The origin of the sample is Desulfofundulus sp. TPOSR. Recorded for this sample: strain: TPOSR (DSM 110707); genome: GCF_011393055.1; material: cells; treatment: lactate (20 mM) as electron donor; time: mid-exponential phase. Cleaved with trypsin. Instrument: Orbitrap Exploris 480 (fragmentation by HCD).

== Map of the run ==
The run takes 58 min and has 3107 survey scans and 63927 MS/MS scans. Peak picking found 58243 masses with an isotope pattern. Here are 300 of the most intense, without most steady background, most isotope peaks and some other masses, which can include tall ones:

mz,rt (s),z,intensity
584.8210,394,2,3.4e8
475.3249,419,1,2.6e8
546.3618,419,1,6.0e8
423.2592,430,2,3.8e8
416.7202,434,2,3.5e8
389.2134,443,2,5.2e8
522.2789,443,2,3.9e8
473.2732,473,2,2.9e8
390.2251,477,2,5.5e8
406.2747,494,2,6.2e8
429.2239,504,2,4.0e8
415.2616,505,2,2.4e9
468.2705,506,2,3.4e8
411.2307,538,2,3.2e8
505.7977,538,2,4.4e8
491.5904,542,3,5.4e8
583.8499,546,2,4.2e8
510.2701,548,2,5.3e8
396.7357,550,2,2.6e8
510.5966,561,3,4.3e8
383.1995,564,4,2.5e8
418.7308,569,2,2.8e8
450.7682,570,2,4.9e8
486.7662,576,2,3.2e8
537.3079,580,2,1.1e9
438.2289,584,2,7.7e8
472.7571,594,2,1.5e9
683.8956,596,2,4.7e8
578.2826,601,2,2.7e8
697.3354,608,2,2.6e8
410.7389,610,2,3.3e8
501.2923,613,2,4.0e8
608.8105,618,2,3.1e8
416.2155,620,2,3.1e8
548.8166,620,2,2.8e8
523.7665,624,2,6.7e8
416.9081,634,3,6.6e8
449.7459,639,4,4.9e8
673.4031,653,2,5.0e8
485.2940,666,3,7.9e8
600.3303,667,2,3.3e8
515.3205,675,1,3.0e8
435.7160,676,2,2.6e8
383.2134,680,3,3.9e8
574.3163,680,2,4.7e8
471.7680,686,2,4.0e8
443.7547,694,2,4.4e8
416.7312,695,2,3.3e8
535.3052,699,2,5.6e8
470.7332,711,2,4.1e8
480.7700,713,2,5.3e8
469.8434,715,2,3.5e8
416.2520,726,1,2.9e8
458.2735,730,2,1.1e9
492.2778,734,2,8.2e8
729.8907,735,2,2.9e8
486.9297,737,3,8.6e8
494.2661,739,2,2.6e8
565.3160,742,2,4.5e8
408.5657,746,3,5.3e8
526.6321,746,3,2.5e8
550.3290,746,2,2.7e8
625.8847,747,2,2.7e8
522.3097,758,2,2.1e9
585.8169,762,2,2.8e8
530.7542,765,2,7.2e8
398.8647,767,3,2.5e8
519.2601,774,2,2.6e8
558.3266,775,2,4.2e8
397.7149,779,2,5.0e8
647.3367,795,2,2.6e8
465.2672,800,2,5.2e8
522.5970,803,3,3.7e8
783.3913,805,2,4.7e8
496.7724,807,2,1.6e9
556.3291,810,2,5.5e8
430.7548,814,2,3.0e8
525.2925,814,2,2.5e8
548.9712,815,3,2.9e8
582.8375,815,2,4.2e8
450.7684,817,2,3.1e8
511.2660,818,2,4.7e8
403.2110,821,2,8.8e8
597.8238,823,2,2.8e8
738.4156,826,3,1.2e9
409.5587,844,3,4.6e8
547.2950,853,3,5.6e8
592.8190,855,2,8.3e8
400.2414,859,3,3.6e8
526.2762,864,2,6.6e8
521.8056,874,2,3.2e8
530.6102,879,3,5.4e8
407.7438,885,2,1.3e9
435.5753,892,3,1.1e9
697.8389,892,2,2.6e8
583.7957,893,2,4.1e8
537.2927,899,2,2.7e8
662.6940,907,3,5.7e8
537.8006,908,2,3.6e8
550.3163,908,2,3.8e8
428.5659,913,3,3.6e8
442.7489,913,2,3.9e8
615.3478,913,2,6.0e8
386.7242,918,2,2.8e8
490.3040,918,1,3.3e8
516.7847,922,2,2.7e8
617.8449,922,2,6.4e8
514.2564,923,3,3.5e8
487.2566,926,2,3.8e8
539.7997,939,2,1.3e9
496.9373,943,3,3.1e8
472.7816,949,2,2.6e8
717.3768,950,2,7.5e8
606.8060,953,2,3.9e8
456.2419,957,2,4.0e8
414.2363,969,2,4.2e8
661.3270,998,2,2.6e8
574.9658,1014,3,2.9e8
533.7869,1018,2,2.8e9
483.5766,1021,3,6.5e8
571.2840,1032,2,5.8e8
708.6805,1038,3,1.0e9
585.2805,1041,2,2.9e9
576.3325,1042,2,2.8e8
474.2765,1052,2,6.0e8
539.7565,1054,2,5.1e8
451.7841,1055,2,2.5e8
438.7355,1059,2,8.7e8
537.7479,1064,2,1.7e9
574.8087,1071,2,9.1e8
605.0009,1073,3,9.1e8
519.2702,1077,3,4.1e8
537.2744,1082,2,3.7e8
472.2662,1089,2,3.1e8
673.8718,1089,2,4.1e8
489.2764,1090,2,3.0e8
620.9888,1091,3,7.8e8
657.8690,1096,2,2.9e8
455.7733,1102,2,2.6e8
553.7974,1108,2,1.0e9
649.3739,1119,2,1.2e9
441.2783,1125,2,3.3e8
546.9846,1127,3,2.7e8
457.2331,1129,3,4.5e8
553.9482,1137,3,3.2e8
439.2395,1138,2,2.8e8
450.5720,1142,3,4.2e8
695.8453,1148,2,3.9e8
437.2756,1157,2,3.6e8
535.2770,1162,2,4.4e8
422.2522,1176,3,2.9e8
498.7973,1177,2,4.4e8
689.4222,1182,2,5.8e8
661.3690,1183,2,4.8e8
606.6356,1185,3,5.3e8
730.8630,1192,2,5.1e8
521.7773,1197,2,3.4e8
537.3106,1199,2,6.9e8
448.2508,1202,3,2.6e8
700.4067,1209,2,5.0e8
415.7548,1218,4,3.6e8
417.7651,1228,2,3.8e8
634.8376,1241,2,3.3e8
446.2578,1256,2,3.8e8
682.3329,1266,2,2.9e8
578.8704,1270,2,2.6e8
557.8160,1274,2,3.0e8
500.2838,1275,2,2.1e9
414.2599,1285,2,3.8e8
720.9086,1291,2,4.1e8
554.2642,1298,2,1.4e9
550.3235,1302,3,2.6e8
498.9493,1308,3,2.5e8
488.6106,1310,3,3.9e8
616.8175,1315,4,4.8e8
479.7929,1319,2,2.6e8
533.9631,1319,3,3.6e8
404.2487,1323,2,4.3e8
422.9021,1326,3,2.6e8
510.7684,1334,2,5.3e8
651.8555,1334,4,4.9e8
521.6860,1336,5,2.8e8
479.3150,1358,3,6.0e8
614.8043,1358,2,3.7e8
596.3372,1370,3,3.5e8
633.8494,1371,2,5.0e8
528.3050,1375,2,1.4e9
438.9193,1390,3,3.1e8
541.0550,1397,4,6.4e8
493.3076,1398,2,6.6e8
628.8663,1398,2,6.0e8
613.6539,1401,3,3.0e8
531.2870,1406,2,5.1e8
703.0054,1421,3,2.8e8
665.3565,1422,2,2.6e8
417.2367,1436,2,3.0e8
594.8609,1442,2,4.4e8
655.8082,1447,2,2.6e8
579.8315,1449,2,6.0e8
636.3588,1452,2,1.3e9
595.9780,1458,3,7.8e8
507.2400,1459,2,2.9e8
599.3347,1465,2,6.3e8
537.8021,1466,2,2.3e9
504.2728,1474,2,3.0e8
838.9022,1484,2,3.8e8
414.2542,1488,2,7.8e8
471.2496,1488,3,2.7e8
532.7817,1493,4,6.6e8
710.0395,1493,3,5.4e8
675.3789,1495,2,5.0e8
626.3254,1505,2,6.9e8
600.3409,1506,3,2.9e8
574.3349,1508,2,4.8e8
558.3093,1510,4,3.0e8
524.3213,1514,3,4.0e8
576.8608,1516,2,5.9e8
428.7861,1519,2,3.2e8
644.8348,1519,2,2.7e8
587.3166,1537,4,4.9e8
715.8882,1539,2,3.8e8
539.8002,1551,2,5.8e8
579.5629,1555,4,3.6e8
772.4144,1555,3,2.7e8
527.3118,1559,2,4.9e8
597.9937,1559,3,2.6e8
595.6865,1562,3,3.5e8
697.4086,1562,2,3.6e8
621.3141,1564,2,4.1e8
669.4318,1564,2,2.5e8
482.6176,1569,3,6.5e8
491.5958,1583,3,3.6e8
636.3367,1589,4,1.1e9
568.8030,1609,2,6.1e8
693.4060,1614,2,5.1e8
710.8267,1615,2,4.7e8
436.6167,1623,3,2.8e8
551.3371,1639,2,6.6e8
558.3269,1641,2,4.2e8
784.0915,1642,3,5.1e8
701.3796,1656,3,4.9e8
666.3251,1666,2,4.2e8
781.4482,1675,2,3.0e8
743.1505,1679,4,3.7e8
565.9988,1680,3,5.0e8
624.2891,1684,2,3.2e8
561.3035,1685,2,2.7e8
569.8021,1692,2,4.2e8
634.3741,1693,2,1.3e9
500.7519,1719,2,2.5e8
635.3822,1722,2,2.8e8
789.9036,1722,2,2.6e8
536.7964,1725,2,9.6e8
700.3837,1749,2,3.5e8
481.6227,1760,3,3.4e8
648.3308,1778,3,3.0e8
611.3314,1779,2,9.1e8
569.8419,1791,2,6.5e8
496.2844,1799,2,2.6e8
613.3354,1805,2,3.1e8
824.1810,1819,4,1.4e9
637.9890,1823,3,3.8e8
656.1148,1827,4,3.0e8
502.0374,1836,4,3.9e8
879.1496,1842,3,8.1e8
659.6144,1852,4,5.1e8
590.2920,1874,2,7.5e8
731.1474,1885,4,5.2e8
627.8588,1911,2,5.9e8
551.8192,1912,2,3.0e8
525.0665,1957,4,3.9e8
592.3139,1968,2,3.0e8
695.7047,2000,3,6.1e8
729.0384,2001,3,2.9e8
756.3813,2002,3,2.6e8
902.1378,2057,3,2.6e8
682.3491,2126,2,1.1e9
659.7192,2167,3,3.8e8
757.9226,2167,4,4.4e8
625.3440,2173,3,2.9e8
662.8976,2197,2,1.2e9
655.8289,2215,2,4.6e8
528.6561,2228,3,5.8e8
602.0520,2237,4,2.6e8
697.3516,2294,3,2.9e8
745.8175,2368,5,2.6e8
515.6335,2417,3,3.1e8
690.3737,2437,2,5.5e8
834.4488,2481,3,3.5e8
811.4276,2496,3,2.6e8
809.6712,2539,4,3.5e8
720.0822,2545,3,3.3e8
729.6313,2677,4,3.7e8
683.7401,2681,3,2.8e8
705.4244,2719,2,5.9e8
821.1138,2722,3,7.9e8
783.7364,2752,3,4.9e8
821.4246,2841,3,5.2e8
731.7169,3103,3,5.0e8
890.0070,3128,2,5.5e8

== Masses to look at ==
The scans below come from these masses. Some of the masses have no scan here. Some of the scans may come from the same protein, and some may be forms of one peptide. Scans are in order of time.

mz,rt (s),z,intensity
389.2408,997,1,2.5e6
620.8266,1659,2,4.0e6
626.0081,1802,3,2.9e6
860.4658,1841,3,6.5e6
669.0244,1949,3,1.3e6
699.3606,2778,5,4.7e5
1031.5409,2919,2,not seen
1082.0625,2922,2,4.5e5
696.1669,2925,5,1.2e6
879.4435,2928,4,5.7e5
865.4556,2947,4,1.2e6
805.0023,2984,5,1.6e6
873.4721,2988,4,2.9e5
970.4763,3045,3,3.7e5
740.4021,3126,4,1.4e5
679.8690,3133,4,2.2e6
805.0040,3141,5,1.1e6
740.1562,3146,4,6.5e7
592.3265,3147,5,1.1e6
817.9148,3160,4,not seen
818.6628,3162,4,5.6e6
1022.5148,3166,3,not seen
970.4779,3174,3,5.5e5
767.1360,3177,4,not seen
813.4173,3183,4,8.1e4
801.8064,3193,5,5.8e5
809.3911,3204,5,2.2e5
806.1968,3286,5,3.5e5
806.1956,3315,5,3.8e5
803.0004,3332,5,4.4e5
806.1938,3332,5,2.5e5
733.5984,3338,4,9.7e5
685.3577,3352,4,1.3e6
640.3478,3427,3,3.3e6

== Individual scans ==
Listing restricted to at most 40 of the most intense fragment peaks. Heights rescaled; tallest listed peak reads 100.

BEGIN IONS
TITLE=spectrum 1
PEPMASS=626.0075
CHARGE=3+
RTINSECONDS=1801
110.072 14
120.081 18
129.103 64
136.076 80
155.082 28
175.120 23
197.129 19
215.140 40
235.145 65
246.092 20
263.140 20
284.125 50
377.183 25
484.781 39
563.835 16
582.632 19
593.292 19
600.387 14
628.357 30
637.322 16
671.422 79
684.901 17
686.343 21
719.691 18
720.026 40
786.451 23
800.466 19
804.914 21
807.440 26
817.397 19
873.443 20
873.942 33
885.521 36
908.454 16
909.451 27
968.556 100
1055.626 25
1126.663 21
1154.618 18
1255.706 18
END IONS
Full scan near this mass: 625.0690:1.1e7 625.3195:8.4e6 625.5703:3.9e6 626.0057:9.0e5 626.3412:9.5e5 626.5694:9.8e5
Fragment annotation: 175.120 -> y1, 671.422 -> y6, 786.451 -> y7, 885.521 -> y8, 1055.626 -> y10, 1126.663 -> y11, 563.835 -> y11 2+, 1255.706 -> y12, 628.357 -> y12 2+, 684.901 -> y13 2+, 807.440 -> y15 2+, 263.140 -> b2, 377.183 -> b3, 235.145 -> a2, 246.092 -> internal NM, 284.125 -> internal DPA, 136.076 -> immonium Y
Plausible peptides:
1) YVNMIEAGIVDPAKVTR [99%]

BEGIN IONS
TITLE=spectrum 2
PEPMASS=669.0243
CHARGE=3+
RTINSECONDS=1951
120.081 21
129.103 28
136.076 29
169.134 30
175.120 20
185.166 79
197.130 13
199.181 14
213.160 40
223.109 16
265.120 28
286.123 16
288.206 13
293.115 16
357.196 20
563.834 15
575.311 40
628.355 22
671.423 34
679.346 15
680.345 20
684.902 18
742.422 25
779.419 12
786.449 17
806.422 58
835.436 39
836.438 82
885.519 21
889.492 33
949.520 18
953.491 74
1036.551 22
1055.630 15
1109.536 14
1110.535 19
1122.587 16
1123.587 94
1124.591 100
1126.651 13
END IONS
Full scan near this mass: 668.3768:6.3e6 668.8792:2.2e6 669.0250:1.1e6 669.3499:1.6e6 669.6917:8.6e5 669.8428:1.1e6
Compared with scan 1, the neutral mass is about 129.05 Da heavier. Shared peaks include that scan's y6, y7, y8, y10, y11, y11 2+, y12 2+ and y13 2+.
Fragment annotation: 175.120 -> y1, 671.423 -> y6, 786.449 -> y7, 885.519 -> y8, 1055.630 -> y10, 1126.651 -> y11, 563.834 -> y11 2+, 628.355 -> y12 2+, 684.902 -> y13 2+, 293.115 -> b2, 265.120 -> a2, 136.076 -> immonium Y
Plausible peptides:
1) EYVNMIEAGIVDPAKVTR [99%]

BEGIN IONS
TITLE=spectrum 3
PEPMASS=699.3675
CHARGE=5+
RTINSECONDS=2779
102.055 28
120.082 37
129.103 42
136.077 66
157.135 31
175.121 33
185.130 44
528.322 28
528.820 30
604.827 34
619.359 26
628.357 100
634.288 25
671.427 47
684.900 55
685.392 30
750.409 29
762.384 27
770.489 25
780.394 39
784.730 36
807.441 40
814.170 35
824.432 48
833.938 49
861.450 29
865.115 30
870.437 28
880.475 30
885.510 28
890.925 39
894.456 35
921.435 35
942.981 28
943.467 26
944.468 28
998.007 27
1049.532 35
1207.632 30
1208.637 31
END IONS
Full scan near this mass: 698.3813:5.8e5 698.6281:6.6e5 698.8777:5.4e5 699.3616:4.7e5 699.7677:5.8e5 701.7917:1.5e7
Against scan 2, this peptide measures about 1487.75 Da heavier. The peaks in common include scan 2's y1, y6, y8, y12 2+ and y13 2+.
Fragment annotation: 175.121 -> y1, 671.427 -> y6, 885.510 -> y8, 528.322 -> y10 2+, 628.357 -> y12 2+, 684.900 -> y13 2+, 750.409 -> y14 2+, 807.441 -> y15 2+, 890.925 -> b17 2+, 619.359 -> y12-H2O 2+, 102.055 -> immonium E, 120.082 -> immonium F, 136.077 -> immonium Y, 528.820 -> y10 2+ 13C
Plausible peptides:
1) VKALPDGM(ox)GFNALTGEYVNMIEAGIVDPAKVTR [85%]

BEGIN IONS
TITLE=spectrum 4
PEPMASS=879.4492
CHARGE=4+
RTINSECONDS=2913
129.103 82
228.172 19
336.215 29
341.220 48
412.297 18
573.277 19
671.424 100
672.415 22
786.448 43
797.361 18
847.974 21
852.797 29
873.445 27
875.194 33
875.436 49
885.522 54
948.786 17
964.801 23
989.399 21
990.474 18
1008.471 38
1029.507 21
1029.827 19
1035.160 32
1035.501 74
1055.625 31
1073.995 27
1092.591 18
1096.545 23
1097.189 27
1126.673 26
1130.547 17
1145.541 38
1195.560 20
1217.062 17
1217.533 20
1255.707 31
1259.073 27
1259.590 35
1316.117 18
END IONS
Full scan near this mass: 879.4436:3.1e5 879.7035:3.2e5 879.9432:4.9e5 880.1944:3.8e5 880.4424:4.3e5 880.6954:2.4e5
Fragment annotation: 671.424 -> y6, 336.215 -> y6 2+, 786.448 -> y7, 885.522 -> y8, 1055.625 -> y10, 1126.673 -> y11, 1255.707 -> y12, 1035.160 -> y29 3+, 1096.545 -> y31 3+, 228.172 -> b2, 412.297 -> b4, 1008.471 -> b19 2+, 1073.995 -> b20 2+, 1259.073 -> b24 2+, 847.974 -> y16-H2O 2+, 875.194 -> precursor-NH3 4+, 341.220 -> internal AGIV, 1035.501 -> y29 3+ 13C
Plausible peptides:
1) VKALPDGMGFNALTGEYVNMIEAGIVDPAKVTR, carrying a potassium ion in place of a proton (+37.956 Da) at an undetermined site [40%]

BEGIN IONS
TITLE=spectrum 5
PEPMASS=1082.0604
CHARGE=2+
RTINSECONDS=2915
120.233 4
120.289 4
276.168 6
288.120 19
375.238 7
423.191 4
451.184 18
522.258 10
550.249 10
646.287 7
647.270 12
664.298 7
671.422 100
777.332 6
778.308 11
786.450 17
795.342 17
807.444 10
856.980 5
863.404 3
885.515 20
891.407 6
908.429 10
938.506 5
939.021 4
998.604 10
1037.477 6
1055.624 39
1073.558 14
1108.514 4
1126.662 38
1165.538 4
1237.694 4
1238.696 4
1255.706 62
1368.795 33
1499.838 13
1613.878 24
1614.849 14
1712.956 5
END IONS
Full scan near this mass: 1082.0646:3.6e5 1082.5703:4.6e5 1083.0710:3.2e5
Compared with scan 2, the neutral mass is about 158.06 Da heavier. Recurring here: that scan's y6, y7, y8, y10 and y11.
Fragment annotation: 276.168 -> y2, 375.238 -> y3, 671.422 -> y6, 786.450 -> y7, 885.515 -> y8, 998.604 -> y9, 1055.624 -> y10, 1126.662 -> y11, 1255.706 -> y12, 1368.795 -> y13, 1499.838 -> y14, 1613.878 -> y15, 807.444 -> y15 2+, 1712.956 -> y16, 856.980 -> y16 2+, 938.506 -> y17 2+, 288.120 -> b3, 451.184 -> b4, 550.249 -> b5, 664.298 -> b6, 795.342 -> b7, 908.429 -> b8, 1037.477 -> b9, 1108.514 -> b10, 1165.538 -> b11, 1237.694 -> y12-H2O, 1238.696 -> y12-NH3, 646.287 -> b6-H2O, 647.270 -> b6-NH3, 777.332 -> b7-H2O, 778.308 -> b7-NH3, 891.407 -> b8-NH3, 423.191 -> a4, 522.258 -> a5, 1073.558 -> precursor-NH3 2+
Plausible peptides:
1) TGEYVNMIEAGIVDPAKVTR [99%]

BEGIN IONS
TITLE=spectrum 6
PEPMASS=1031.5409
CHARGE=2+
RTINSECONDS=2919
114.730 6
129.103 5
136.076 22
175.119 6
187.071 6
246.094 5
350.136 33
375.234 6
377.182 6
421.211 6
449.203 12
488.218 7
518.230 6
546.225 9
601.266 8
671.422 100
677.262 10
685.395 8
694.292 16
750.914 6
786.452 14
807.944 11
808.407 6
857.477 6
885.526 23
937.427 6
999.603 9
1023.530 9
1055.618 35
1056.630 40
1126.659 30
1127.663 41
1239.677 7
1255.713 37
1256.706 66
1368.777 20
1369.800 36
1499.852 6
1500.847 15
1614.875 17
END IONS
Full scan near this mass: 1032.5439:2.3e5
Against scan 2, this peptide measures about 57.02 Da heavier. Shared peaks include that scan's y1, y6, y7, y8, y10 and y11. Shifted by that mass: that scan's b2 to 350.136 (b3 here).
Fragment annotation: 175.119 -> y1, 375.234 -> y3, 671.422 -> y6, 786.452 -> y7, 885.526 -> y8, 1055.618 -> y10, 1126.659 -> y11, 1255.713 -> y12, 1368.777 -> y13, 1499.852 -> y14, 187.071 -> b2, 350.136 -> b3, 449.203 -> b4, 694.292 -> b6, 546.225 -> b5-NH3, 677.262 -> b6-NH3, 421.211 -> a4, 377.182 -> internal YVN, 488.218 -> internal NMIE, 136.076 -> immonium Y, 1056.630 -> y10 13C, 1127.663 -> y11 13C
Plausible peptides:
1) GEYVNMIEAGIVDPAKVTR [99%]

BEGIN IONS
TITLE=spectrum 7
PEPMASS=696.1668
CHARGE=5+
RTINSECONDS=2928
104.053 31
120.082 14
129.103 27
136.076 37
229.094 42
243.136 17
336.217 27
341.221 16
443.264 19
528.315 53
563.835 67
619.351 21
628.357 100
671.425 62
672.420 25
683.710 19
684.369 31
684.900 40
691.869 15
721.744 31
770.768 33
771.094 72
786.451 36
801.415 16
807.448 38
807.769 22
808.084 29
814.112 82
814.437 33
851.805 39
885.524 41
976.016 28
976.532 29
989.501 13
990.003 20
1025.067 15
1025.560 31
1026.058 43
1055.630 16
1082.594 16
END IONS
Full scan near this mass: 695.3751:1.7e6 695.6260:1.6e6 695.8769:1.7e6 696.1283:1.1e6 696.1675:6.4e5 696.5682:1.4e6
Against scan 3, the neutral mass is about 16.00 Da lighter. The peaks in common include that scan's y6, y8, y10 2+, y12 2+, y13 2+ and y15 2+.
Fragment annotation: 671.425 -> y6, 336.217 -> y6 2+, 786.451 -> y7, 885.524 -> y8, 443.264 -> y8 2+, 1055.630 -> y10, 528.315 -> y10 2+, 563.835 -> y11 2+, 628.357 -> y12 2+, 684.900 -> y13 2+, 807.448 -> y15 2+, 801.415 -> b16 2+, 989.501 -> b19 2+, 619.351 -> y12-H2O 2+, 243.136 -> internal IE, 341.221 -> internal AGIV, 104.053 -> immonium M, 120.082 -> immonium F, 136.076 -> immonium Y, 990.003 -> b19 2+ 13C
Plausible peptides:
1) VKALPDGMGFNALTGEYVNMIEAGIVDPAKVTR [90%]

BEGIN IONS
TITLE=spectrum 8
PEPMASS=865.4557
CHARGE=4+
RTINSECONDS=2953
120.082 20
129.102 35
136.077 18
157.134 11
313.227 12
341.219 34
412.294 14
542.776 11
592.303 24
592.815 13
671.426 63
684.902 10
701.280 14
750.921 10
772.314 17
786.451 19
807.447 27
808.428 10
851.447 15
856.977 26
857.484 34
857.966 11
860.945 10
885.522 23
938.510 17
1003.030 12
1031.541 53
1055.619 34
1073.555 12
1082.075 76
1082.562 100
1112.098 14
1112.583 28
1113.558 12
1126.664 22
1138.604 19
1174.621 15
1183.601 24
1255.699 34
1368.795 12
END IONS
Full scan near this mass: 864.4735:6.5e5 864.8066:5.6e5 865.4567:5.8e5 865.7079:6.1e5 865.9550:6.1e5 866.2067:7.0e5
Compared with scan 7, this peptide measures about 18.00 Da lighter. Recurring here: scan 7's y6, y7, y8, y10, y13 2+ and y15 2+.
Fragment annotation: 671.426 -> y6, 786.451 -> y7, 885.522 -> y8, 1055.619 -> y10, 1126.664 -> y11, 1255.699 -> y12, 1368.795 -> y13, 684.902 -> y13 2+, 807.447 -> y15 2+, 856.977 -> y16 2+, 938.510 -> y17 2+, 1003.030 -> y18 2+, 1031.541 -> y19 2+, 1082.075 -> y20 2+, 1138.604 -> y21 2+, 412.294 -> b4, 851.447 -> b9, 1183.601 -> b12, 592.303 -> b12 2+, 1073.555 -> y20-NH3 2+, 860.945 -> precursor-H2O 4+, 313.227 -> internal KAL, 341.219 -> internal AGIV, 120.082 -> immonium F, 136.077 -> immonium Y, 857.484 -> y16 2+ 13C
Plausible peptides:
1) VKALPD(-h2o)GMGFNALTGEYVNMIEAGIVDPAKVTR [80%]

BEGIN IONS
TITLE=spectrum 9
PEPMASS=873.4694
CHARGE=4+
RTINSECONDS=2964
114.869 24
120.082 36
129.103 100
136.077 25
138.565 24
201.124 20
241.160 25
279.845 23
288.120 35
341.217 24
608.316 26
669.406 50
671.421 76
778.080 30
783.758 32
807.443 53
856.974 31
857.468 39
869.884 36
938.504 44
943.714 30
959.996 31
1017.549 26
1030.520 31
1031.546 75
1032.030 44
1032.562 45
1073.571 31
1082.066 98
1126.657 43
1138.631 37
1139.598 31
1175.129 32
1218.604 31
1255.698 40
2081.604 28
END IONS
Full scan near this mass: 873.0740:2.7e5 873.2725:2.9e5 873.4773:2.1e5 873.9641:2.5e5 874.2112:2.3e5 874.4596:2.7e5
Fragment annotation: 671.421 -> y6, 1126.657 -> y11, 1255.698 -> y12, 807.443 -> y15 2+, 856.974 -> y16 2+, 938.504 -> y17 2+, 1031.546 -> y19 2+, 1082.066 -> y20 2+, 608.316 -> b12 2+, 1218.604 -> b23 2+, 201.124 -> internal VT, 288.120 -> internal TGE, 341.217 -> internal AGIV, 120.082 -> immonium F, 136.077 -> immonium Y, 857.468 -> y16 2+ 13C
Plausible peptides:
1) VKALPD(me)GMGFNALTGEYVNMIEAGIVDPAKVTR [30%]
2) VK(me)ALPDGMGFNALTGEYVNMIEAGIVDPAKVTR [10%]
Too few site-determining ions to place the modification firmly.

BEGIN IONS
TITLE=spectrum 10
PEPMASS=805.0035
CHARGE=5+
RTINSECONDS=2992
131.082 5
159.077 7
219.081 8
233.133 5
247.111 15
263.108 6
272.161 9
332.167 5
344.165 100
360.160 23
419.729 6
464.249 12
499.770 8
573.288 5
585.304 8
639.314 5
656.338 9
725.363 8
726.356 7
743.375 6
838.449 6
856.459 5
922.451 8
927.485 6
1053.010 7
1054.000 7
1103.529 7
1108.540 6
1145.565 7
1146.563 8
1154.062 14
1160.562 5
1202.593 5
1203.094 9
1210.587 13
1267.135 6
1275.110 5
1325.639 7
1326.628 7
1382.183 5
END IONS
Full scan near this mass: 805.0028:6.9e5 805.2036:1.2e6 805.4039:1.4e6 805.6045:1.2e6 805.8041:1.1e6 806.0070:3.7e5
Fragment annotation: 247.111 -> y2, 344.165 -> y3, 1053.010 -> y20 2+, 1275.110 -> y24 2+, 1325.639 -> y25 2+, 1382.183 -> y26 2+, 159.077 -> b2, 272.161 -> b3, 585.304 -> b6, 656.338 -> b7, 743.375 -> b8, 856.459 -> b9, 927.485 -> b10, 1145.565 -> b12, 639.314 -> b7-NH3, 725.363 -> b8-H2O, 726.356 -> b8-NH3, 838.449 -> b9-H2O, 131.082 -> a2, 219.081 -> internal AM(ox), 332.167 -> internal AM(ox)I, 1146.563 -> b12 13C
Plausible peptides:
1) SALQNAASIAAM(ox)ILTTETLVAEKPEKEKDTGM(ox)GGGMPPM [35%]
2) SALQNAASIAAM(ox)ILTTETLVAEKPEKEKDTGMGGGM(ox)PPM [30%]
3) SALQNAASIAAM(ox)ILTTETLVAEKPEKEKDTGMGGGMPPM(ox) [20%]
Too few site-determining ions to place the modification firmly.

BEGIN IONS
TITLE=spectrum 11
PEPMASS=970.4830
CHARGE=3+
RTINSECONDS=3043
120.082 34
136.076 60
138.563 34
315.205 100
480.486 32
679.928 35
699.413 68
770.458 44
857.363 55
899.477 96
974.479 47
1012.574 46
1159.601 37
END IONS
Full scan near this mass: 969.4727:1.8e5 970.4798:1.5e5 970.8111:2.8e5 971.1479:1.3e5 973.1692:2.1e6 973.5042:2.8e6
Fragment annotation: 315.205 -> y3, 699.413 -> y7, 770.458 -> y8, 899.477 -> y9, 1012.574 -> y10, 1159.601 -> y11, 120.082 -> immonium F, 136.076 -> immonium Y
Plausible peptides:
1) ALPDGMGFNALTGEYVNM(ox)IEAGIVDPAK [40%]
2) ALPDGM(ox)GFNALTGEYVNMIEAGIVDPAK [15%]
Too few site-determining ions to place the modification firmly.

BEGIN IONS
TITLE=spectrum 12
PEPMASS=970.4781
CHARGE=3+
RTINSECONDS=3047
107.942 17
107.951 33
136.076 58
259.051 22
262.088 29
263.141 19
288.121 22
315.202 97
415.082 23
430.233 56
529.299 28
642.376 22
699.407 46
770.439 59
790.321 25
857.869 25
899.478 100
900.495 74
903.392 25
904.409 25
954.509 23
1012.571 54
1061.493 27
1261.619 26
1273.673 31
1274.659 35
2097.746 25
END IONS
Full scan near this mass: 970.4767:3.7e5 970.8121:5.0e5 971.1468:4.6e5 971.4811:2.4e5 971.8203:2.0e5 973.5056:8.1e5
Fragment annotation: 315.202 -> y3, 430.233 -> y4, 529.299 -> y5, 642.376 -> y6, 699.407 -> y7, 770.439 -> y8, 899.478 -> y9, 1012.571 -> y10, 903.392 -> b9, 262.088 -> internal NM(ox), 263.141 -> internal YV, 288.121 -> internal TGE, 136.076 -> immonium Y
Plausible peptides:
1) ALPDGMGFNALTGEYVNM(ox)IEAGIVDPAK [75%]
2) ALPDGM(ox)GFNALTGEYVNMIEAGIVDPAK [10%]
Too few site-determining ions to place the modification firmly.

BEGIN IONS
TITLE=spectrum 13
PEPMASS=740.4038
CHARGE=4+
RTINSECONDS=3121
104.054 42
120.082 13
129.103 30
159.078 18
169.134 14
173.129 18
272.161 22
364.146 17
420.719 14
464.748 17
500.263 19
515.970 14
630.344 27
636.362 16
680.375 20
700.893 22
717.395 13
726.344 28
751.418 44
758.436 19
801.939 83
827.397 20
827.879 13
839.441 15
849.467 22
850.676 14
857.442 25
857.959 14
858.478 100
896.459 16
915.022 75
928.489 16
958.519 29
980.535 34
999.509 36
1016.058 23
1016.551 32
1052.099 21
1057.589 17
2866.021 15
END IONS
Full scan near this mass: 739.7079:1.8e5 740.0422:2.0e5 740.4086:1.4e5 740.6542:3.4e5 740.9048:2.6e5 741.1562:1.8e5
Fragment annotation: 630.344 -> y5, 758.436 -> y6, 958.519 -> y8, 1057.589 -> y9, 636.362 -> y11 2+, 700.893 -> y12 2+, 751.418 -> y13 2+, 801.939 -> y14 2+, 858.478 -> y15 2+, 915.022 -> y16 2+, 980.535 -> y17 2+, 1016.058 -> y18 2+, 159.078 -> b2, 272.161 -> b3, 857.442 -> b9, 928.489 -> b10, 999.509 -> b11, 129.103 -> y1-H2O, 849.467 -> y15-H2O 2+, 726.344 -> b8-H2O, 839.441 -> b9-H2O, 104.054 -> immonium M, 1016.551 -> y18 2+ 13C
Plausible peptides:
1) SALQN(deam)AASIAAMILTTETLVAEKPEKEK [70%]
2) SALQ(deam)NAASIAAMILTTETLVAEKPEKEK [25%]
Too few site-determining ions to place the modification firmly.

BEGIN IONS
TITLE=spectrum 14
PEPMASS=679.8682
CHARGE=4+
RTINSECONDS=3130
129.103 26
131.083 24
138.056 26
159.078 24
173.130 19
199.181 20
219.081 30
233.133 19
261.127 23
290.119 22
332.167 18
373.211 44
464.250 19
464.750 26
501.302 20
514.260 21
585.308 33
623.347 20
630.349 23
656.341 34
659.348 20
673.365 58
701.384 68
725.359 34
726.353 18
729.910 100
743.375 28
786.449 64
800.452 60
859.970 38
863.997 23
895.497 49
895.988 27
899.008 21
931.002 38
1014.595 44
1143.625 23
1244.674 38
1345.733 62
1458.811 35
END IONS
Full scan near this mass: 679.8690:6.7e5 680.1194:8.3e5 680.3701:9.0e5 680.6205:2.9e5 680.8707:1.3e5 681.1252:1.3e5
Fragment annotation: 373.211 -> y3, 501.302 -> y4, 630.349 -> y5, 701.384 -> y6, 800.452 -> y7, 1014.595 -> y9, 1143.625 -> y10, 1244.674 -> y11, 1345.733 -> y12, 673.365 -> y12 2+, 1458.811 -> y13, 729.910 -> y13 2+, 786.449 -> y14 2+, 859.970 -> y15 2+, 895.497 -> y16 2+, 931.002 -> y17 2+, 159.078 -> b2, 514.260 -> b5, 585.308 -> b6, 656.341 -> b7, 743.375 -> b8, 129.103 -> y1-H2O, 899.008 -> y17-CH4SO 2+, 725.359 -> b8-H2O, 726.353 -> b8-NH3, 131.083 -> a2, 219.081 -> internal AM(ox), 233.133 -> internal M(ox)I-CO, 261.127 -> internal M(ox)I, 290.119 -> internal AAM(ox), 332.167 -> internal AM(ox)I
Plausible peptides:
1) SALQNAASIAAM(ox)ILTTETLVAEKPEK [99%]

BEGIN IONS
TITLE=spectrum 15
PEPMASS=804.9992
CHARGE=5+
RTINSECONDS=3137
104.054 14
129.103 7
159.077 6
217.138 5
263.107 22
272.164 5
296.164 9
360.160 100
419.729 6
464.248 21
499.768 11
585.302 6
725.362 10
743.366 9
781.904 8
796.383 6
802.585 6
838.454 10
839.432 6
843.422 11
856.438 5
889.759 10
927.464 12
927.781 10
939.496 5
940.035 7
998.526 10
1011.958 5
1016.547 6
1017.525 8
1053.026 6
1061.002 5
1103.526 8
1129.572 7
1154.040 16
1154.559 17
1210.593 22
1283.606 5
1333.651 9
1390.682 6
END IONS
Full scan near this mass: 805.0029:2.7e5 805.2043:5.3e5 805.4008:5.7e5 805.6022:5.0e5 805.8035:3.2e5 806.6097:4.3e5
Fragment annotation: 263.107 -> y2, 360.160 -> y3, 1061.002 -> y20 2+, 159.077 -> b2, 272.164 -> b3, 585.302 -> b6, 743.366 -> b8, 998.526 -> b11, 1129.572 -> b12, 296.164 -> y3-CH4SO, 725.362 -> b8-H2O, 838.454 -> b9-H2O, 839.432 -> b9-NH3, 104.054 -> immonium M
Plausible peptides:
1) SALQNAASIAAMILTTETLVAEKPEKEKDTGM(ox)GGGMPPM(ox) [45%]
2) SALQNAASIAAMILTTETLVAEKPEKEKDTGMGGGM(ox)PPM(ox) [40%]
Too few site-determining ions to place the modification firmly.

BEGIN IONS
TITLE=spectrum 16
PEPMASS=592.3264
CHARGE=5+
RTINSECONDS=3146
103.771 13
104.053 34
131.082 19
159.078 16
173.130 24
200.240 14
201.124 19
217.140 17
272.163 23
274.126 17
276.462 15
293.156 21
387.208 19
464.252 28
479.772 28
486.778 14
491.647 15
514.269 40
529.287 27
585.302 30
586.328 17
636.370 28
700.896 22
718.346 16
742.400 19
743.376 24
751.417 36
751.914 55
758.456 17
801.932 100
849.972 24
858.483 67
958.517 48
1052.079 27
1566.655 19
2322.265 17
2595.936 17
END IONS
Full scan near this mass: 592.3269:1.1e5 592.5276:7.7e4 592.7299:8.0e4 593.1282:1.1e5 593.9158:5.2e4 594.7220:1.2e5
Relative to scan 14, this peptide measures about 241.15 Da heavier. Recurring here: scan 14's b2, b5, b6 and b8.
Fragment annotation: 758.456 -> y6, 958.517 -> y8, 479.772 -> y8 2+, 636.370 -> y11 2+, 700.896 -> y12 2+, 751.417 -> y13 2+, 801.932 -> y14 2+, 858.483 -> y15 2+, 159.078 -> b2, 272.163 -> b3, 514.269 -> b5, 585.302 -> b6, 743.376 -> b8, 742.400 -> y13-H2O 2+, 849.972 -> y15-NH3 2+, 131.082 -> a2, 173.130 -> internal SI-CO, 201.124 -> internal SI, 274.126 -> internal AAM, 387.208 -> internal IAAM, 104.053 -> immonium M, 751.914 -> y13 2+ 13C
Plausible peptides:
1) SALQNAASIAAMILTTETLVAEKPEKEK [90%]

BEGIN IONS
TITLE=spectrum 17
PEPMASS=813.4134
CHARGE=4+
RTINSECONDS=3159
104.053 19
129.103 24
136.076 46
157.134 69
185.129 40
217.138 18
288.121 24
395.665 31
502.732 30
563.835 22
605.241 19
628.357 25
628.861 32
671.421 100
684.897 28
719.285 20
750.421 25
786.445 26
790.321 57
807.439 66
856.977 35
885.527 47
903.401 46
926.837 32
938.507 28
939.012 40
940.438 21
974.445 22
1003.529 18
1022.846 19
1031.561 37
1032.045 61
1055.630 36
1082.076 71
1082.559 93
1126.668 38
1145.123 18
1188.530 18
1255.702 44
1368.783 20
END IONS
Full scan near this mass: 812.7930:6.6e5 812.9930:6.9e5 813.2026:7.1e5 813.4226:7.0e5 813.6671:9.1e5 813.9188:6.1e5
Fragment annotation: no assignments
Plausible peptides: unassigned

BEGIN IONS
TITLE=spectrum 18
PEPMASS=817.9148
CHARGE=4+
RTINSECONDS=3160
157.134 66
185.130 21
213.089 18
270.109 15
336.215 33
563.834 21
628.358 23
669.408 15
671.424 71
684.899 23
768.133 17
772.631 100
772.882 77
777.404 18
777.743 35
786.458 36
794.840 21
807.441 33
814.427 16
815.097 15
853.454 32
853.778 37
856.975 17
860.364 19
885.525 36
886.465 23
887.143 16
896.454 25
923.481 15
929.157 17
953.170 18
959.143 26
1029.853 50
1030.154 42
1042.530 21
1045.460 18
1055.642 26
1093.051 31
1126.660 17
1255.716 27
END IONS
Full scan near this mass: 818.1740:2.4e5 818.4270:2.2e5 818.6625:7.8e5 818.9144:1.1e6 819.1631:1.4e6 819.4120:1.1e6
Fragment annotation: 671.424 -> y6, 336.215 -> y6 2+, 786.458 -> y7, 885.525 -> y8, 1055.642 -> y10, 1126.660 -> y11, 563.834 -> y11 2+, 1255.716 -> y12, 628.358 -> y12 2+, 684.899 -> y13 2+, 807.441 -> y15 2+, 856.975 -> y16 2+, 185.130 -> b2, 157.134 -> a2, 270.109 -> internal PDG
Plausible peptides:
1) ALPDGM(ox)GFNALTGEYVNMIEAGIVDPAKVTR isolated at M+3 [45%]
2) ALPDGM(ox)GFN(deam)ALTGEYVNMIEAGIVDPAKVTR isolated at M+2 [35%]
The 1 Da shift has two readings: isotope or deamidation.

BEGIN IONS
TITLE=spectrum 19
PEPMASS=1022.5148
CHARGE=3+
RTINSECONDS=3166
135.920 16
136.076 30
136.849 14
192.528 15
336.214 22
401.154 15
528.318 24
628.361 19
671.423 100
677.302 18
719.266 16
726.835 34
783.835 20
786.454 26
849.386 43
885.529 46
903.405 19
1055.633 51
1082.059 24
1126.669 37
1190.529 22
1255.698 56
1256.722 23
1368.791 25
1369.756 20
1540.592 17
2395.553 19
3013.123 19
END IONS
Relative to scan 7, this peptide measures about 411.28 Da lighter. The peaks in common include scan 7's y6, y6 2+, y7, y8, y10, y10 2+ and y12 2+.
Fragment annotation: 671.423 -> y6, 336.214 -> y6 2+, 786.454 -> y7, 885.529 -> y8, 1055.633 -> y10, 528.318 -> y10 2+, 1126.669 -> y11, 1255.698 -> y12, 628.361 -> y12 2+, 1368.791 -> y13, 1082.059 -> y20 2+, 401.154 -> b4, 903.405 -> b9, 1190.529 -> b12, 136.076 -> immonium Y
Plausible peptides:
1) PDGMGFNALTGEYVNMIEAGIVDPAKVTR [90%]

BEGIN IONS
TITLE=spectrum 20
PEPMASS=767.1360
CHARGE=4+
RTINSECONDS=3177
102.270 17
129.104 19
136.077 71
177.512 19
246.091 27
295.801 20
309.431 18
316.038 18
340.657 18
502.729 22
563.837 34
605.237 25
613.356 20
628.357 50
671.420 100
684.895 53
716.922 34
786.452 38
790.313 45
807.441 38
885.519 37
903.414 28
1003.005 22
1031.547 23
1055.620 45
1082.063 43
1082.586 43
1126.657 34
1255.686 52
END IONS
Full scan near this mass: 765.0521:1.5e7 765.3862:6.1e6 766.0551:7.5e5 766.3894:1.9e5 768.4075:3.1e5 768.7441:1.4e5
Same neutral mass as scan 19, in a different charge state and at about the same time. Recurring here: scan 19's y6, y7, y8, y10, y11, y12, y12 2+ and y20 2+.
Fragment annotation: 671.420 -> y6, 786.452 -> y7, 885.519 -> y8, 1055.620 -> y10, 1126.657 -> y11, 563.837 -> y11 2+, 1255.686 -> y12, 628.357 -> y12 2+, 684.895 -> y13 2+, 807.441 -> y15 2+, 1003.005 -> y18 2+, 1031.547 -> y19 2+, 1082.063 -> y20 2+, 605.237 -> b6, 790.313 -> b8, 903.414 -> b9, 246.091 -> internal NM, 136.077 -> immonium Y
Plausible peptides:
1) PDGMGFNALTGEYVNMIEAGIVDPAKVTR [90%]

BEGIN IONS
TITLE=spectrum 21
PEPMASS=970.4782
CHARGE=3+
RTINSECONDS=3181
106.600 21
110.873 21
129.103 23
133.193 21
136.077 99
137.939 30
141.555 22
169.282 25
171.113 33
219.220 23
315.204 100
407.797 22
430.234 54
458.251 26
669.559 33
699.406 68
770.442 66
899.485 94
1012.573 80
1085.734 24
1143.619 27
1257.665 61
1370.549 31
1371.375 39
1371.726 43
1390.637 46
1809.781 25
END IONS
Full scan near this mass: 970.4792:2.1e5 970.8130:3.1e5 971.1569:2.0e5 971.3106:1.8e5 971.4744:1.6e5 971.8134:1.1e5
Fragment annotation: 315.204 -> y3, 430.234 -> y4, 699.406 -> y7, 770.442 -> y8, 899.485 -> y9, 1012.573 -> y10, 1143.619 -> y11, 1257.665 -> y12, 1390.637 -> b14, 129.103 -> y1-H2O, 171.113 -> internal GI, 136.077 -> immonium Y
Plausible peptides:
1) ALPDGM(ox)GFNALTGEYVNMIEAGIVDPAK [90%]

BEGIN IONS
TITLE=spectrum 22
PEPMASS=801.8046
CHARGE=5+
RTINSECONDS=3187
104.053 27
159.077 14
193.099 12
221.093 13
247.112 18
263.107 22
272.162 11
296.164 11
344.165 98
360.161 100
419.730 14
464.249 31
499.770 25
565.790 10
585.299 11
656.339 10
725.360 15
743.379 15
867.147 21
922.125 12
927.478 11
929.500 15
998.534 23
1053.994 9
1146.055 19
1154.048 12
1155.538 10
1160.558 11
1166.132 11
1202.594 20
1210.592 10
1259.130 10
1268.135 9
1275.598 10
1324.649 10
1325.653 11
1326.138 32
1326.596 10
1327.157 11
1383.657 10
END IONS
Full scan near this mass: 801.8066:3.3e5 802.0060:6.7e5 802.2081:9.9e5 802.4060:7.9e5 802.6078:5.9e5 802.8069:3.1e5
Fragment annotation: 247.112 -> y2, 344.165 -> y3, 1202.594 -> y35 3+, 159.077 -> b2, 272.162 -> b3, 585.299 -> b6, 656.339 -> b7, 743.379 -> b8, 998.534 -> b11, 725.360 -> b8-H2O, 104.053 -> immonium M
Plausible peptides:
1) SALQNAASIAAMILTTETLVAEKPEKEKDTGM(ox)GGGMPPM [30%]
2) SALQNAASIAAMILTTETLVAEKPEKEKDTGMGGGMPPM(ox) [25%]
3) SALQNAASIAAMILTTETLVAEKPEKEKDTGMGGGM(ox)PPM [25%]
4) SALQNAASIAAM(ox)ILTTETLVAEKPEKEKDTGMGGGMPPM [10%]
Too few site-determining ions to place the modification firmly.

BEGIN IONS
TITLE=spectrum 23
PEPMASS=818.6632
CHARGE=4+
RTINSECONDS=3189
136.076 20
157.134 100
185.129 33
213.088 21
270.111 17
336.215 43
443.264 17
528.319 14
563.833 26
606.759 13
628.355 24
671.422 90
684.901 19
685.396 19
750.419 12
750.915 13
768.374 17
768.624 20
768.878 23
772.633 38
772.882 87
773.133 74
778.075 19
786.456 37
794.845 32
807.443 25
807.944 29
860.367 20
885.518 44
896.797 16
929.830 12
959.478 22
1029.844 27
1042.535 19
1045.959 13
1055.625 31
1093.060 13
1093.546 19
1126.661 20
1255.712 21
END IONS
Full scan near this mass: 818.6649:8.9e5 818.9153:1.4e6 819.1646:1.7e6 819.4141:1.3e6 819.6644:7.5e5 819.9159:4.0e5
Fragment annotation: 671.422 -> y6, 336.215 -> y6 2+, 786.456 -> y7, 885.518 -> y8, 443.264 -> y8 2+, 1055.625 -> y10, 528.319 -> y10 2+, 1126.661 -> y11, 563.833 -> y11 2+, 1255.712 -> y12, 628.355 -> y12 2+, 684.901 -> y13 2+, 750.419 -> y14 2+, 807.443 -> y15 2+, 1042.535 -> y19 2+, 1093.060 -> y20 2+, 1029.844 -> y29 3+, 772.633 -> y29 4+, 185.129 -> b2, 157.134 -> a2, 213.088 -> internal PD, 270.111 -> internal PDG, 136.076 -> immonium Y, 750.915 -> y14 2+ 13C, 772.882 -> y29 4+ 13C, 773.133 -> y29 4+ 13C2, 807.944 -> y15 2+ 13C
Plausible peptides:
1) ALPDGMGFNALTGEYVNMIEAGIVDPAKVTR plus a sodium ion in place of a proton (+21.982 Da), site not determined [40%]

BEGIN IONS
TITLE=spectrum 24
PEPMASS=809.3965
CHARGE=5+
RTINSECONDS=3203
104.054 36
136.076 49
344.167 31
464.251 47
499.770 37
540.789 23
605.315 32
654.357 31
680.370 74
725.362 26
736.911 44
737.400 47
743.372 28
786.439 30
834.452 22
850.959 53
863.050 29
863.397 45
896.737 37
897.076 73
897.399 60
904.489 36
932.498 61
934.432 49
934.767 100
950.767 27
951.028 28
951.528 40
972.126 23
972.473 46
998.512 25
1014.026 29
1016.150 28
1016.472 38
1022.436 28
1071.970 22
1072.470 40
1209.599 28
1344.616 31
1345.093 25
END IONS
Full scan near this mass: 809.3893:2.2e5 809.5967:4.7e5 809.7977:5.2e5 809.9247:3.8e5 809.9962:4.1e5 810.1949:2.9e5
Fragment annotation: 344.167 -> y3, 1022.436 -> y19 2+, 1071.970 -> y20 2+, 863.050 -> y24 3+, 1344.616 -> y25 2+, 896.737 -> y25 3+, 934.432 -> y26 3+, 972.126 -> y27 3+, 743.372 -> b8, 998.512 -> b11, 725.362 -> b8-H2O, 104.054 -> immonium M, 897.076 -> y25 3+ 13C, 934.767 -> y26 3+ 13C, 1072.470 -> y20 2+ 13C
Plausible peptides:
1) SALQNAASIAAMILTTETLVAEKPEKEKDTGMGGGM(ox)PPM and a potassium ion in place of a proton (+37.956 Da), position not fixed by the fragments [20%]
2) SALQNAASIAAMILTTETLVAEKPEKEKDTGM(ox)GGGMPPM with a potassium ion in place of a proton (+37.956 Da); the site is not settled [15%]
Too few site-determining ions to place the modification firmly.

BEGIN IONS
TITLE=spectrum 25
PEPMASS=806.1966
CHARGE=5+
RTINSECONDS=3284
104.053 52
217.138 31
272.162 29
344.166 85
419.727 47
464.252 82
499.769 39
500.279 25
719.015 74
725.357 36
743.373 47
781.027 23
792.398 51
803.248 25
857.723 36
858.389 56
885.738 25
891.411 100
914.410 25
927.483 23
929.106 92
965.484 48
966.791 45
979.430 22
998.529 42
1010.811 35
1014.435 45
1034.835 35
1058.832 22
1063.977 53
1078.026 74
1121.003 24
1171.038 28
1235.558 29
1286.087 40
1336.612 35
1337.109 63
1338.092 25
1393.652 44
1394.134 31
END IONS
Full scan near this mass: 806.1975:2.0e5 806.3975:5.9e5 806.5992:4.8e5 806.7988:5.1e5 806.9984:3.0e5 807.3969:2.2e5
Fragment annotation: 344.166 -> y3, 914.410 -> y17 2+, 1014.435 -> y19 2+, 1063.977 -> y20 2+, 1171.038 -> y22 2+, 781.027 -> y22 3+, 1235.558 -> y23 2+, 1286.087 -> y24 2+, 857.723 -> y24 3+, 1336.612 -> y25 2+, 891.411 -> y25 3+, 929.106 -> y26 3+, 966.791 -> y27 3+, 272.162 -> b3, 743.373 -> b8, 927.483 -> b10, 998.529 -> b11, 725.357 -> b8-H2O, 104.053 -> immonium M, 1337.109 -> y25 2+ 13C
Plausible peptides:
1) SALQNAASIAAMILTTETLVAEKPEKEKDTGMGGGMPPM + a potassium ion in place of a proton (+37.956 Da) (site open) [40%]

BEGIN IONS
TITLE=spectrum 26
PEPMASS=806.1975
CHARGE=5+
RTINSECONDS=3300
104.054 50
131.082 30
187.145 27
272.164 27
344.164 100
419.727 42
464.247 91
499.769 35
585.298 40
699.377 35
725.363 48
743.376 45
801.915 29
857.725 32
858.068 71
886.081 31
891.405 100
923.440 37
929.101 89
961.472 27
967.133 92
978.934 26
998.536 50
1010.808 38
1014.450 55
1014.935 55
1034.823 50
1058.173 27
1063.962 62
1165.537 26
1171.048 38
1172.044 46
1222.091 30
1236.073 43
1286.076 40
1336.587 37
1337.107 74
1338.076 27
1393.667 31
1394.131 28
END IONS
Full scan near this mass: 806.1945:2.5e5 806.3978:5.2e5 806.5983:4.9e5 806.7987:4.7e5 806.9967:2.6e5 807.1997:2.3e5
Fragment annotation: 344.164 -> y3, 978.934 -> y18 2+, 1014.450 -> y19 2+, 1063.962 -> y20 2+, 1171.048 -> y22 2+, 1286.076 -> y24 2+, 857.725 -> y24 3+, 1336.587 -> y25 2+, 891.405 -> y25 3+, 929.101 -> y26 3+, 272.164 -> b3, 585.298 -> b6, 743.376 -> b8, 998.536 -> b11, 725.363 -> b8-H2O, 131.082 -> a2, 104.054 -> immonium M
Plausible peptides:
1) SALQNAASIAAMILTTETLVAEKPEKEKDTGMGGGMPPM with a potassium ion in place of a proton (+37.956 Da) (unlocalised) [40%]

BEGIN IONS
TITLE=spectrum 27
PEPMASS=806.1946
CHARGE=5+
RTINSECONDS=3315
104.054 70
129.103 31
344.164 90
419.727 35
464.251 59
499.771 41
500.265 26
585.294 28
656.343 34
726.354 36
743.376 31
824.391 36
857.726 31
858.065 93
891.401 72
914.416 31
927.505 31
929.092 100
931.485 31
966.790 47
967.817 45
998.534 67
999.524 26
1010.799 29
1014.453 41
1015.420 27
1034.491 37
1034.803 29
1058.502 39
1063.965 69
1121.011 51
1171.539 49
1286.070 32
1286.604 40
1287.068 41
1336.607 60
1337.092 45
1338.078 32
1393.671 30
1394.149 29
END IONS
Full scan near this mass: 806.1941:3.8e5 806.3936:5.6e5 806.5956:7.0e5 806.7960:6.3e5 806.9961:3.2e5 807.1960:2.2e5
Fragment annotation: 344.164 -> y3, 1014.453 -> y19 2+, 1063.965 -> y20 2+, 1286.070 -> y24 2+, 857.726 -> y24 3+, 1336.607 -> y25 2+, 891.401 -> y25 3+, 929.092 -> y26 3+, 966.790 -> y27 3+, 585.294 -> b6, 656.343 -> b7, 743.376 -> b8, 927.505 -> b10, 998.534 -> b11, 726.354 -> b8-NH3, 104.054 -> immonium M
Plausible peptides:
1) SALQNAASIAAMILTTETLVAEKPEKEKDTGMGGGMPPM, carrying a potassium ion in place of a proton (+37.956 Da) at an undetermined site [40%]

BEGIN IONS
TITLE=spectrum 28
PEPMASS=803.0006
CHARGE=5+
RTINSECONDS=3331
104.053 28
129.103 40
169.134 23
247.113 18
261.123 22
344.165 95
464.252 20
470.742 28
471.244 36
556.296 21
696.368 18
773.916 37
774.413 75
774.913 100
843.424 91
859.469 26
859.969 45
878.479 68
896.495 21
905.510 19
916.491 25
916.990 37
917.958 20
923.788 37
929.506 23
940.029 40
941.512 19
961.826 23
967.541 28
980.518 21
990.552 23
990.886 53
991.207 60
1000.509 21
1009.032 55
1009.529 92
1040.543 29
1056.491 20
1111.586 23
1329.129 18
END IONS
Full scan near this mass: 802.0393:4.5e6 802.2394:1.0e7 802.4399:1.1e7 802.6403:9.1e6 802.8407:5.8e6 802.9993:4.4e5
Fragment annotation: 247.113 -> y2, 344.165 -> y3, 923.788 -> y26 3+, 980.518 -> b11-H2O, 104.053 -> immonium M
Plausible peptides:
1) SALQNAASIAAMILTTETLVAEKPEKEKDTGMGGGMPPM with a sodium ion in place of a proton (+21.982 Da) (unlocalised) [40%]

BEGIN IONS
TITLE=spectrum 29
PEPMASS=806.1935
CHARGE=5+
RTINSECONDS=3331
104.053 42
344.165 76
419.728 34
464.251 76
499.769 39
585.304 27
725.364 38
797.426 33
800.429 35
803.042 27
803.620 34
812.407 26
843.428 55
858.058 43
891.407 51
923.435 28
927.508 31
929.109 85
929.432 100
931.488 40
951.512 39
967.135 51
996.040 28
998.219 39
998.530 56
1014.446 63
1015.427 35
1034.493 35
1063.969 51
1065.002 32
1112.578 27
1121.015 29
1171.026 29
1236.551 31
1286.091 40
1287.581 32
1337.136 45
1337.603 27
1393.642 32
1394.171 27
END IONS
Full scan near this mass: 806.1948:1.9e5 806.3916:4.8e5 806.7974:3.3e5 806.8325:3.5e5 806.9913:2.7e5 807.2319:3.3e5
Fragment annotation: 344.165 -> y3, 1014.446 -> y19 2+, 1063.969 -> y20 2+, 1171.026 -> y22 2+, 1286.091 -> y24 2+, 891.407 -> y25 3+, 929.109 -> y26 3+, 585.304 -> b6, 927.508 -> b10, 998.530 -> b11, 725.364 -> b8-H2O, 104.053 -> immonium M
Plausible peptides:
1) SALQNAASIAAMILTTETLVAEKPEKEKDTGMGGGMPPM plus a calcium ion in place of two protons (+37.947 Da), site not determined [40%]

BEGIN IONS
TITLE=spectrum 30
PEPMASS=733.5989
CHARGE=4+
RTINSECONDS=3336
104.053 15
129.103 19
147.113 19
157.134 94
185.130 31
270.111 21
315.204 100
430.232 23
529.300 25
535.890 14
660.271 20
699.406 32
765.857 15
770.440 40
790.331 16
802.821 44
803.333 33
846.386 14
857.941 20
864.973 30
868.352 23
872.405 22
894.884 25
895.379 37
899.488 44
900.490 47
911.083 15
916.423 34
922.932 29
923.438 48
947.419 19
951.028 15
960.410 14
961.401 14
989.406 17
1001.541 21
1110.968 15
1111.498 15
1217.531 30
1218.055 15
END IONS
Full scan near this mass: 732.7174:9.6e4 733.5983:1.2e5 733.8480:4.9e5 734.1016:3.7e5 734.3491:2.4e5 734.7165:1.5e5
Fragment annotation: 147.113 -> y1, 315.204 -> y3, 430.232 -> y4, 529.300 -> y5, 699.406 -> y7, 770.440 -> y8, 899.488 -> y9, 872.405 -> y16 2+, 922.932 -> y17 2+, 185.130 -> b2, 129.103 -> y1-H2O, 157.134 -> a2, 270.111 -> internal PDG, 104.053 -> immonium M, 900.490 -> y9 13C, 923.438 -> y17 2+ 13C
Plausible peptides:
1) ALPDGMGFNALTGEYVNMIEAGIVDPAK, carrying a calcium ion in place of two protons (+37.947 Da) at an undetermined site [40%]

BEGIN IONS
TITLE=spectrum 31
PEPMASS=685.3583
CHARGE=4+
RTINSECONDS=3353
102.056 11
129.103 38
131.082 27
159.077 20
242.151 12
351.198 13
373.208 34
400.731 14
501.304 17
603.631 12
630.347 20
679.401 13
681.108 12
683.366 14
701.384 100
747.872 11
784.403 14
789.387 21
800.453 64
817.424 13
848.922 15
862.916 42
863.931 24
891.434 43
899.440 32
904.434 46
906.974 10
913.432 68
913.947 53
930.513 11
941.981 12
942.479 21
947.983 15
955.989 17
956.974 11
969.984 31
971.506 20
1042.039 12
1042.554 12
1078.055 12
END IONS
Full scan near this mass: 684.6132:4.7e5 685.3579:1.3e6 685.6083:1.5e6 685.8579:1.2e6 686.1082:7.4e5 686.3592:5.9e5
Fragment annotation: 373.208 -> y3, 501.304 -> y4, 630.347 -> y5, 701.384 -> y6, 351.198 -> y6 2+, 800.453 -> y7, 400.731 -> y7 2+, 941.981 -> y17 2+, 1042.039 -> y19 2+, 159.077 -> b2, 129.103 -> y1-H2O, 242.151 -> y4-H2O 2+, 131.082 -> a2, 102.056 -> immonium E, 942.479 -> y17 2+ 13C
Plausible peptides:
1) SALQNAASIAAMILTTETLVAEKPEK and a calcium ion in place of two protons (+37.947 Da), position not fixed by the fragments [40%]

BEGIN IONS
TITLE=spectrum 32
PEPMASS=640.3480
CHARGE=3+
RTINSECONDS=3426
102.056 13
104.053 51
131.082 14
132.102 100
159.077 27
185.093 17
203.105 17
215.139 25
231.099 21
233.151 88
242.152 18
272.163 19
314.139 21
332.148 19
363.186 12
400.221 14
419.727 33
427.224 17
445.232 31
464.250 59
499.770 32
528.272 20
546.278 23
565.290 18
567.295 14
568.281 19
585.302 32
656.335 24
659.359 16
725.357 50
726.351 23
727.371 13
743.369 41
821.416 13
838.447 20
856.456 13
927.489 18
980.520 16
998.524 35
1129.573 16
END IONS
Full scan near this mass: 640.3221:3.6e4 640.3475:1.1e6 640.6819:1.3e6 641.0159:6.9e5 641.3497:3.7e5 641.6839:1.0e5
Compared with scan 16, the neutral mass is about 1038.57 Da lighter. Shared peaks include that scan's b2, b3, b6 and b8.
Fragment annotation: 132.102 -> y1, 233.151 -> y2, 159.077 -> b2, 272.163 -> b3, 400.221 -> b4, 585.302 -> b6, 656.335 -> b7, 743.369 -> b8, 856.456 -> b9, 927.489 -> b10, 998.524 -> b11, 1129.573 -> b12, 215.139 -> y2-H2O, 445.232 -> y4-H2O, 546.278 -> y5-H2O, 659.359 -> y6-H2O, 567.295 -> b6-H2O, 568.281 -> b6-NH3, 725.357 -> b8-H2O, 726.351 -> b8-NH3, 838.447 -> b9-H2O, 980.520 -> b11-H2O, 131.082 -> a2, 185.093 -> internal TT-H2O, 203.105 -> internal TT, 231.099 -> internal TE, 242.152 -> internal LQ, 332.148 -> internal TTE, 102.056 -> immonium E, 104.053 -> immonium M
Plausible peptides:
1) SALQNAASIAAMILTTETL [99%]

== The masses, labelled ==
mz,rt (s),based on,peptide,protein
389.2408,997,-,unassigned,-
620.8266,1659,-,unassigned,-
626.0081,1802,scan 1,YVNMIEAGIVDPAKVTR,groEL
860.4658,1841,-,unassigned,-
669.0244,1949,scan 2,EYVNMIEAGIVDPAKVTR,groEL
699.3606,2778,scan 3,VKALPDGM(ox)GFNALTGEYVNMIEAGIVDPAKVTR,groEL
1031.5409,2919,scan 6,GEYVNMIEAGIVDPAKVTR,groEL
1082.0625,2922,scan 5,TGEYVNMIEAGIVDPAKVTR,groEL
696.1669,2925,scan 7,VKALPDGMGFNALTGEYVNMIEAGIVDPAKVTR,groEL
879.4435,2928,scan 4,VKALPDGMGFNALTGEYVNMIEAGIVDPAKVTR with a potassium ion in place of a proton (+37.956 Da); the site is not settled (only a guess),"groEL, if the peptide is right"
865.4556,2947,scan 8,VKALPD(-h2o)GMGFNALTGEYVNMIEAGIVDPAKVTR (uncertain),"groEL, if the peptide is right"
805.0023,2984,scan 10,SALQNAASIAAM(ox)ILTTETLVAEKPEKEKDTGM(ox)GGGMPPM (site uncertain),groEL
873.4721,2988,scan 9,VKALPD(me)GMGFNALTGEYVNMIEAGIVDPAKVTR (only a guess),"groEL, if the peptide is right"
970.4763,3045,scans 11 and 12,ALPDGMGFNALTGEYVNM(ox)IEAGIVDPAK (site uncertain),groEL
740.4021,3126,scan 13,SALQN(deam)AASIAAMILTTETLVAEKPEKEK (site uncertain),groEL
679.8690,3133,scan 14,SALQNAASIAAM(ox)ILTTETLVAEKPEK,groEL
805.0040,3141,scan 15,SALQNAASIAAMILTTETLVAEKPEKEKDTGM(ox)GGGMPPM(ox) (site uncertain),groEL
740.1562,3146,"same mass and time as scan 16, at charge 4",SALQNAASIAAMILTTETLVAEKPEKEK,groEL
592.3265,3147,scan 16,SALQNAASIAAMILTTETLVAEKPEKEK,groEL
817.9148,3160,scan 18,ALPDGM(ox)GFNALTGEYVNMIEAGIVDPAKVTR isolated at M+3 (uncertain),groEL
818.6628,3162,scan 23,"ALPDGMGFNALTGEYVNMIEAGIVDPAKVTR and a sodium ion in place of a proton (+21.982 Da), position not fixed by the fragments (only a guess)","groEL, if the peptide is right"
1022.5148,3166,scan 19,PDGMGFNALTGEYVNMIEAGIVDPAKVTR,groEL
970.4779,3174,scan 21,ALPDGM(ox)GFNALTGEYVNMIEAGIVDPAK,groEL
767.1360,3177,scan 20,PDGMGFNALTGEYVNMIEAGIVDPAKVTR,groEL
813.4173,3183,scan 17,unassigned,-
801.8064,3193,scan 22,SALQNAASIAAMILTTETLVAEKPEKEKDTGM(ox)GGGMPPM (site uncertain),groEL
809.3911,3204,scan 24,"SALQNAASIAAMILTTETLVAEKPEKEKDTGMGGGM(ox)PPM, carrying a potassium ion in place of a proton (+37.956 Da) at an undetermined site (only a guess)","groEL, if the peptide is right"
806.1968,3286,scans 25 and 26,"SALQNAASIAAMILTTETLVAEKPEKEKDTGMGGGMPPM, carrying a potassium ion in place of a proton (+37.956 Da) at an undetermined site (only a guess)","groEL, if the peptide is right"
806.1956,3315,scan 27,SALQNAASIAAMILTTETLVAEKPEKEKDTGMGGGMPPM + a potassium ion in place of a proton (+37.956 Da) (site open) (only a guess),"groEL, if the peptide is right"
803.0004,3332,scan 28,"SALQNAASIAAMILTTETLVAEKPEKEKDTGMGGGMPPM plus a sodium ion in place of a proton (+21.982 Da), site not determined (only a guess)","groEL, if the peptide is right"
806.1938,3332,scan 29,"SALQNAASIAAMILTTETLVAEKPEKEKDTGMGGGMPPM and a calcium ion in place of two protons (+37.947 Da), position not fixed by the fragments (only a guess)","groEL, if the peptide is right"
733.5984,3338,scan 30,ALPDGMGFNALTGEYVNMIEAGIVDPAK + a calcium ion in place of two protons (+37.947 Da) (site open) (only a guess),"groEL, if the peptide is right"
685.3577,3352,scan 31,"SALQNAASIAAMILTTETLVAEKPEK plus a calcium ion in place of two protons (+37.947 Da), site not determined (only a guess)","groEL, if the peptide is right"
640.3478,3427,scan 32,SALQNAASIAAMILTTETL,groEL

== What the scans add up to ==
- Scans 1, 2, 3, 5, 6, 7, 10, 12, 13, 14, 15, 16, 18, 19, 20, 21, 22 and 32: 12 peptides of Chaperonin GroEL (groEL, A0A1M6E6S5, Desulfofundulus thermosubterraneus). These scans cover residues 468-539 of its 539 residues. Scans 4, 8, 9, 11, 23, 24, 25, 26, 27, 28, 29, 30 and 31 may belong here too.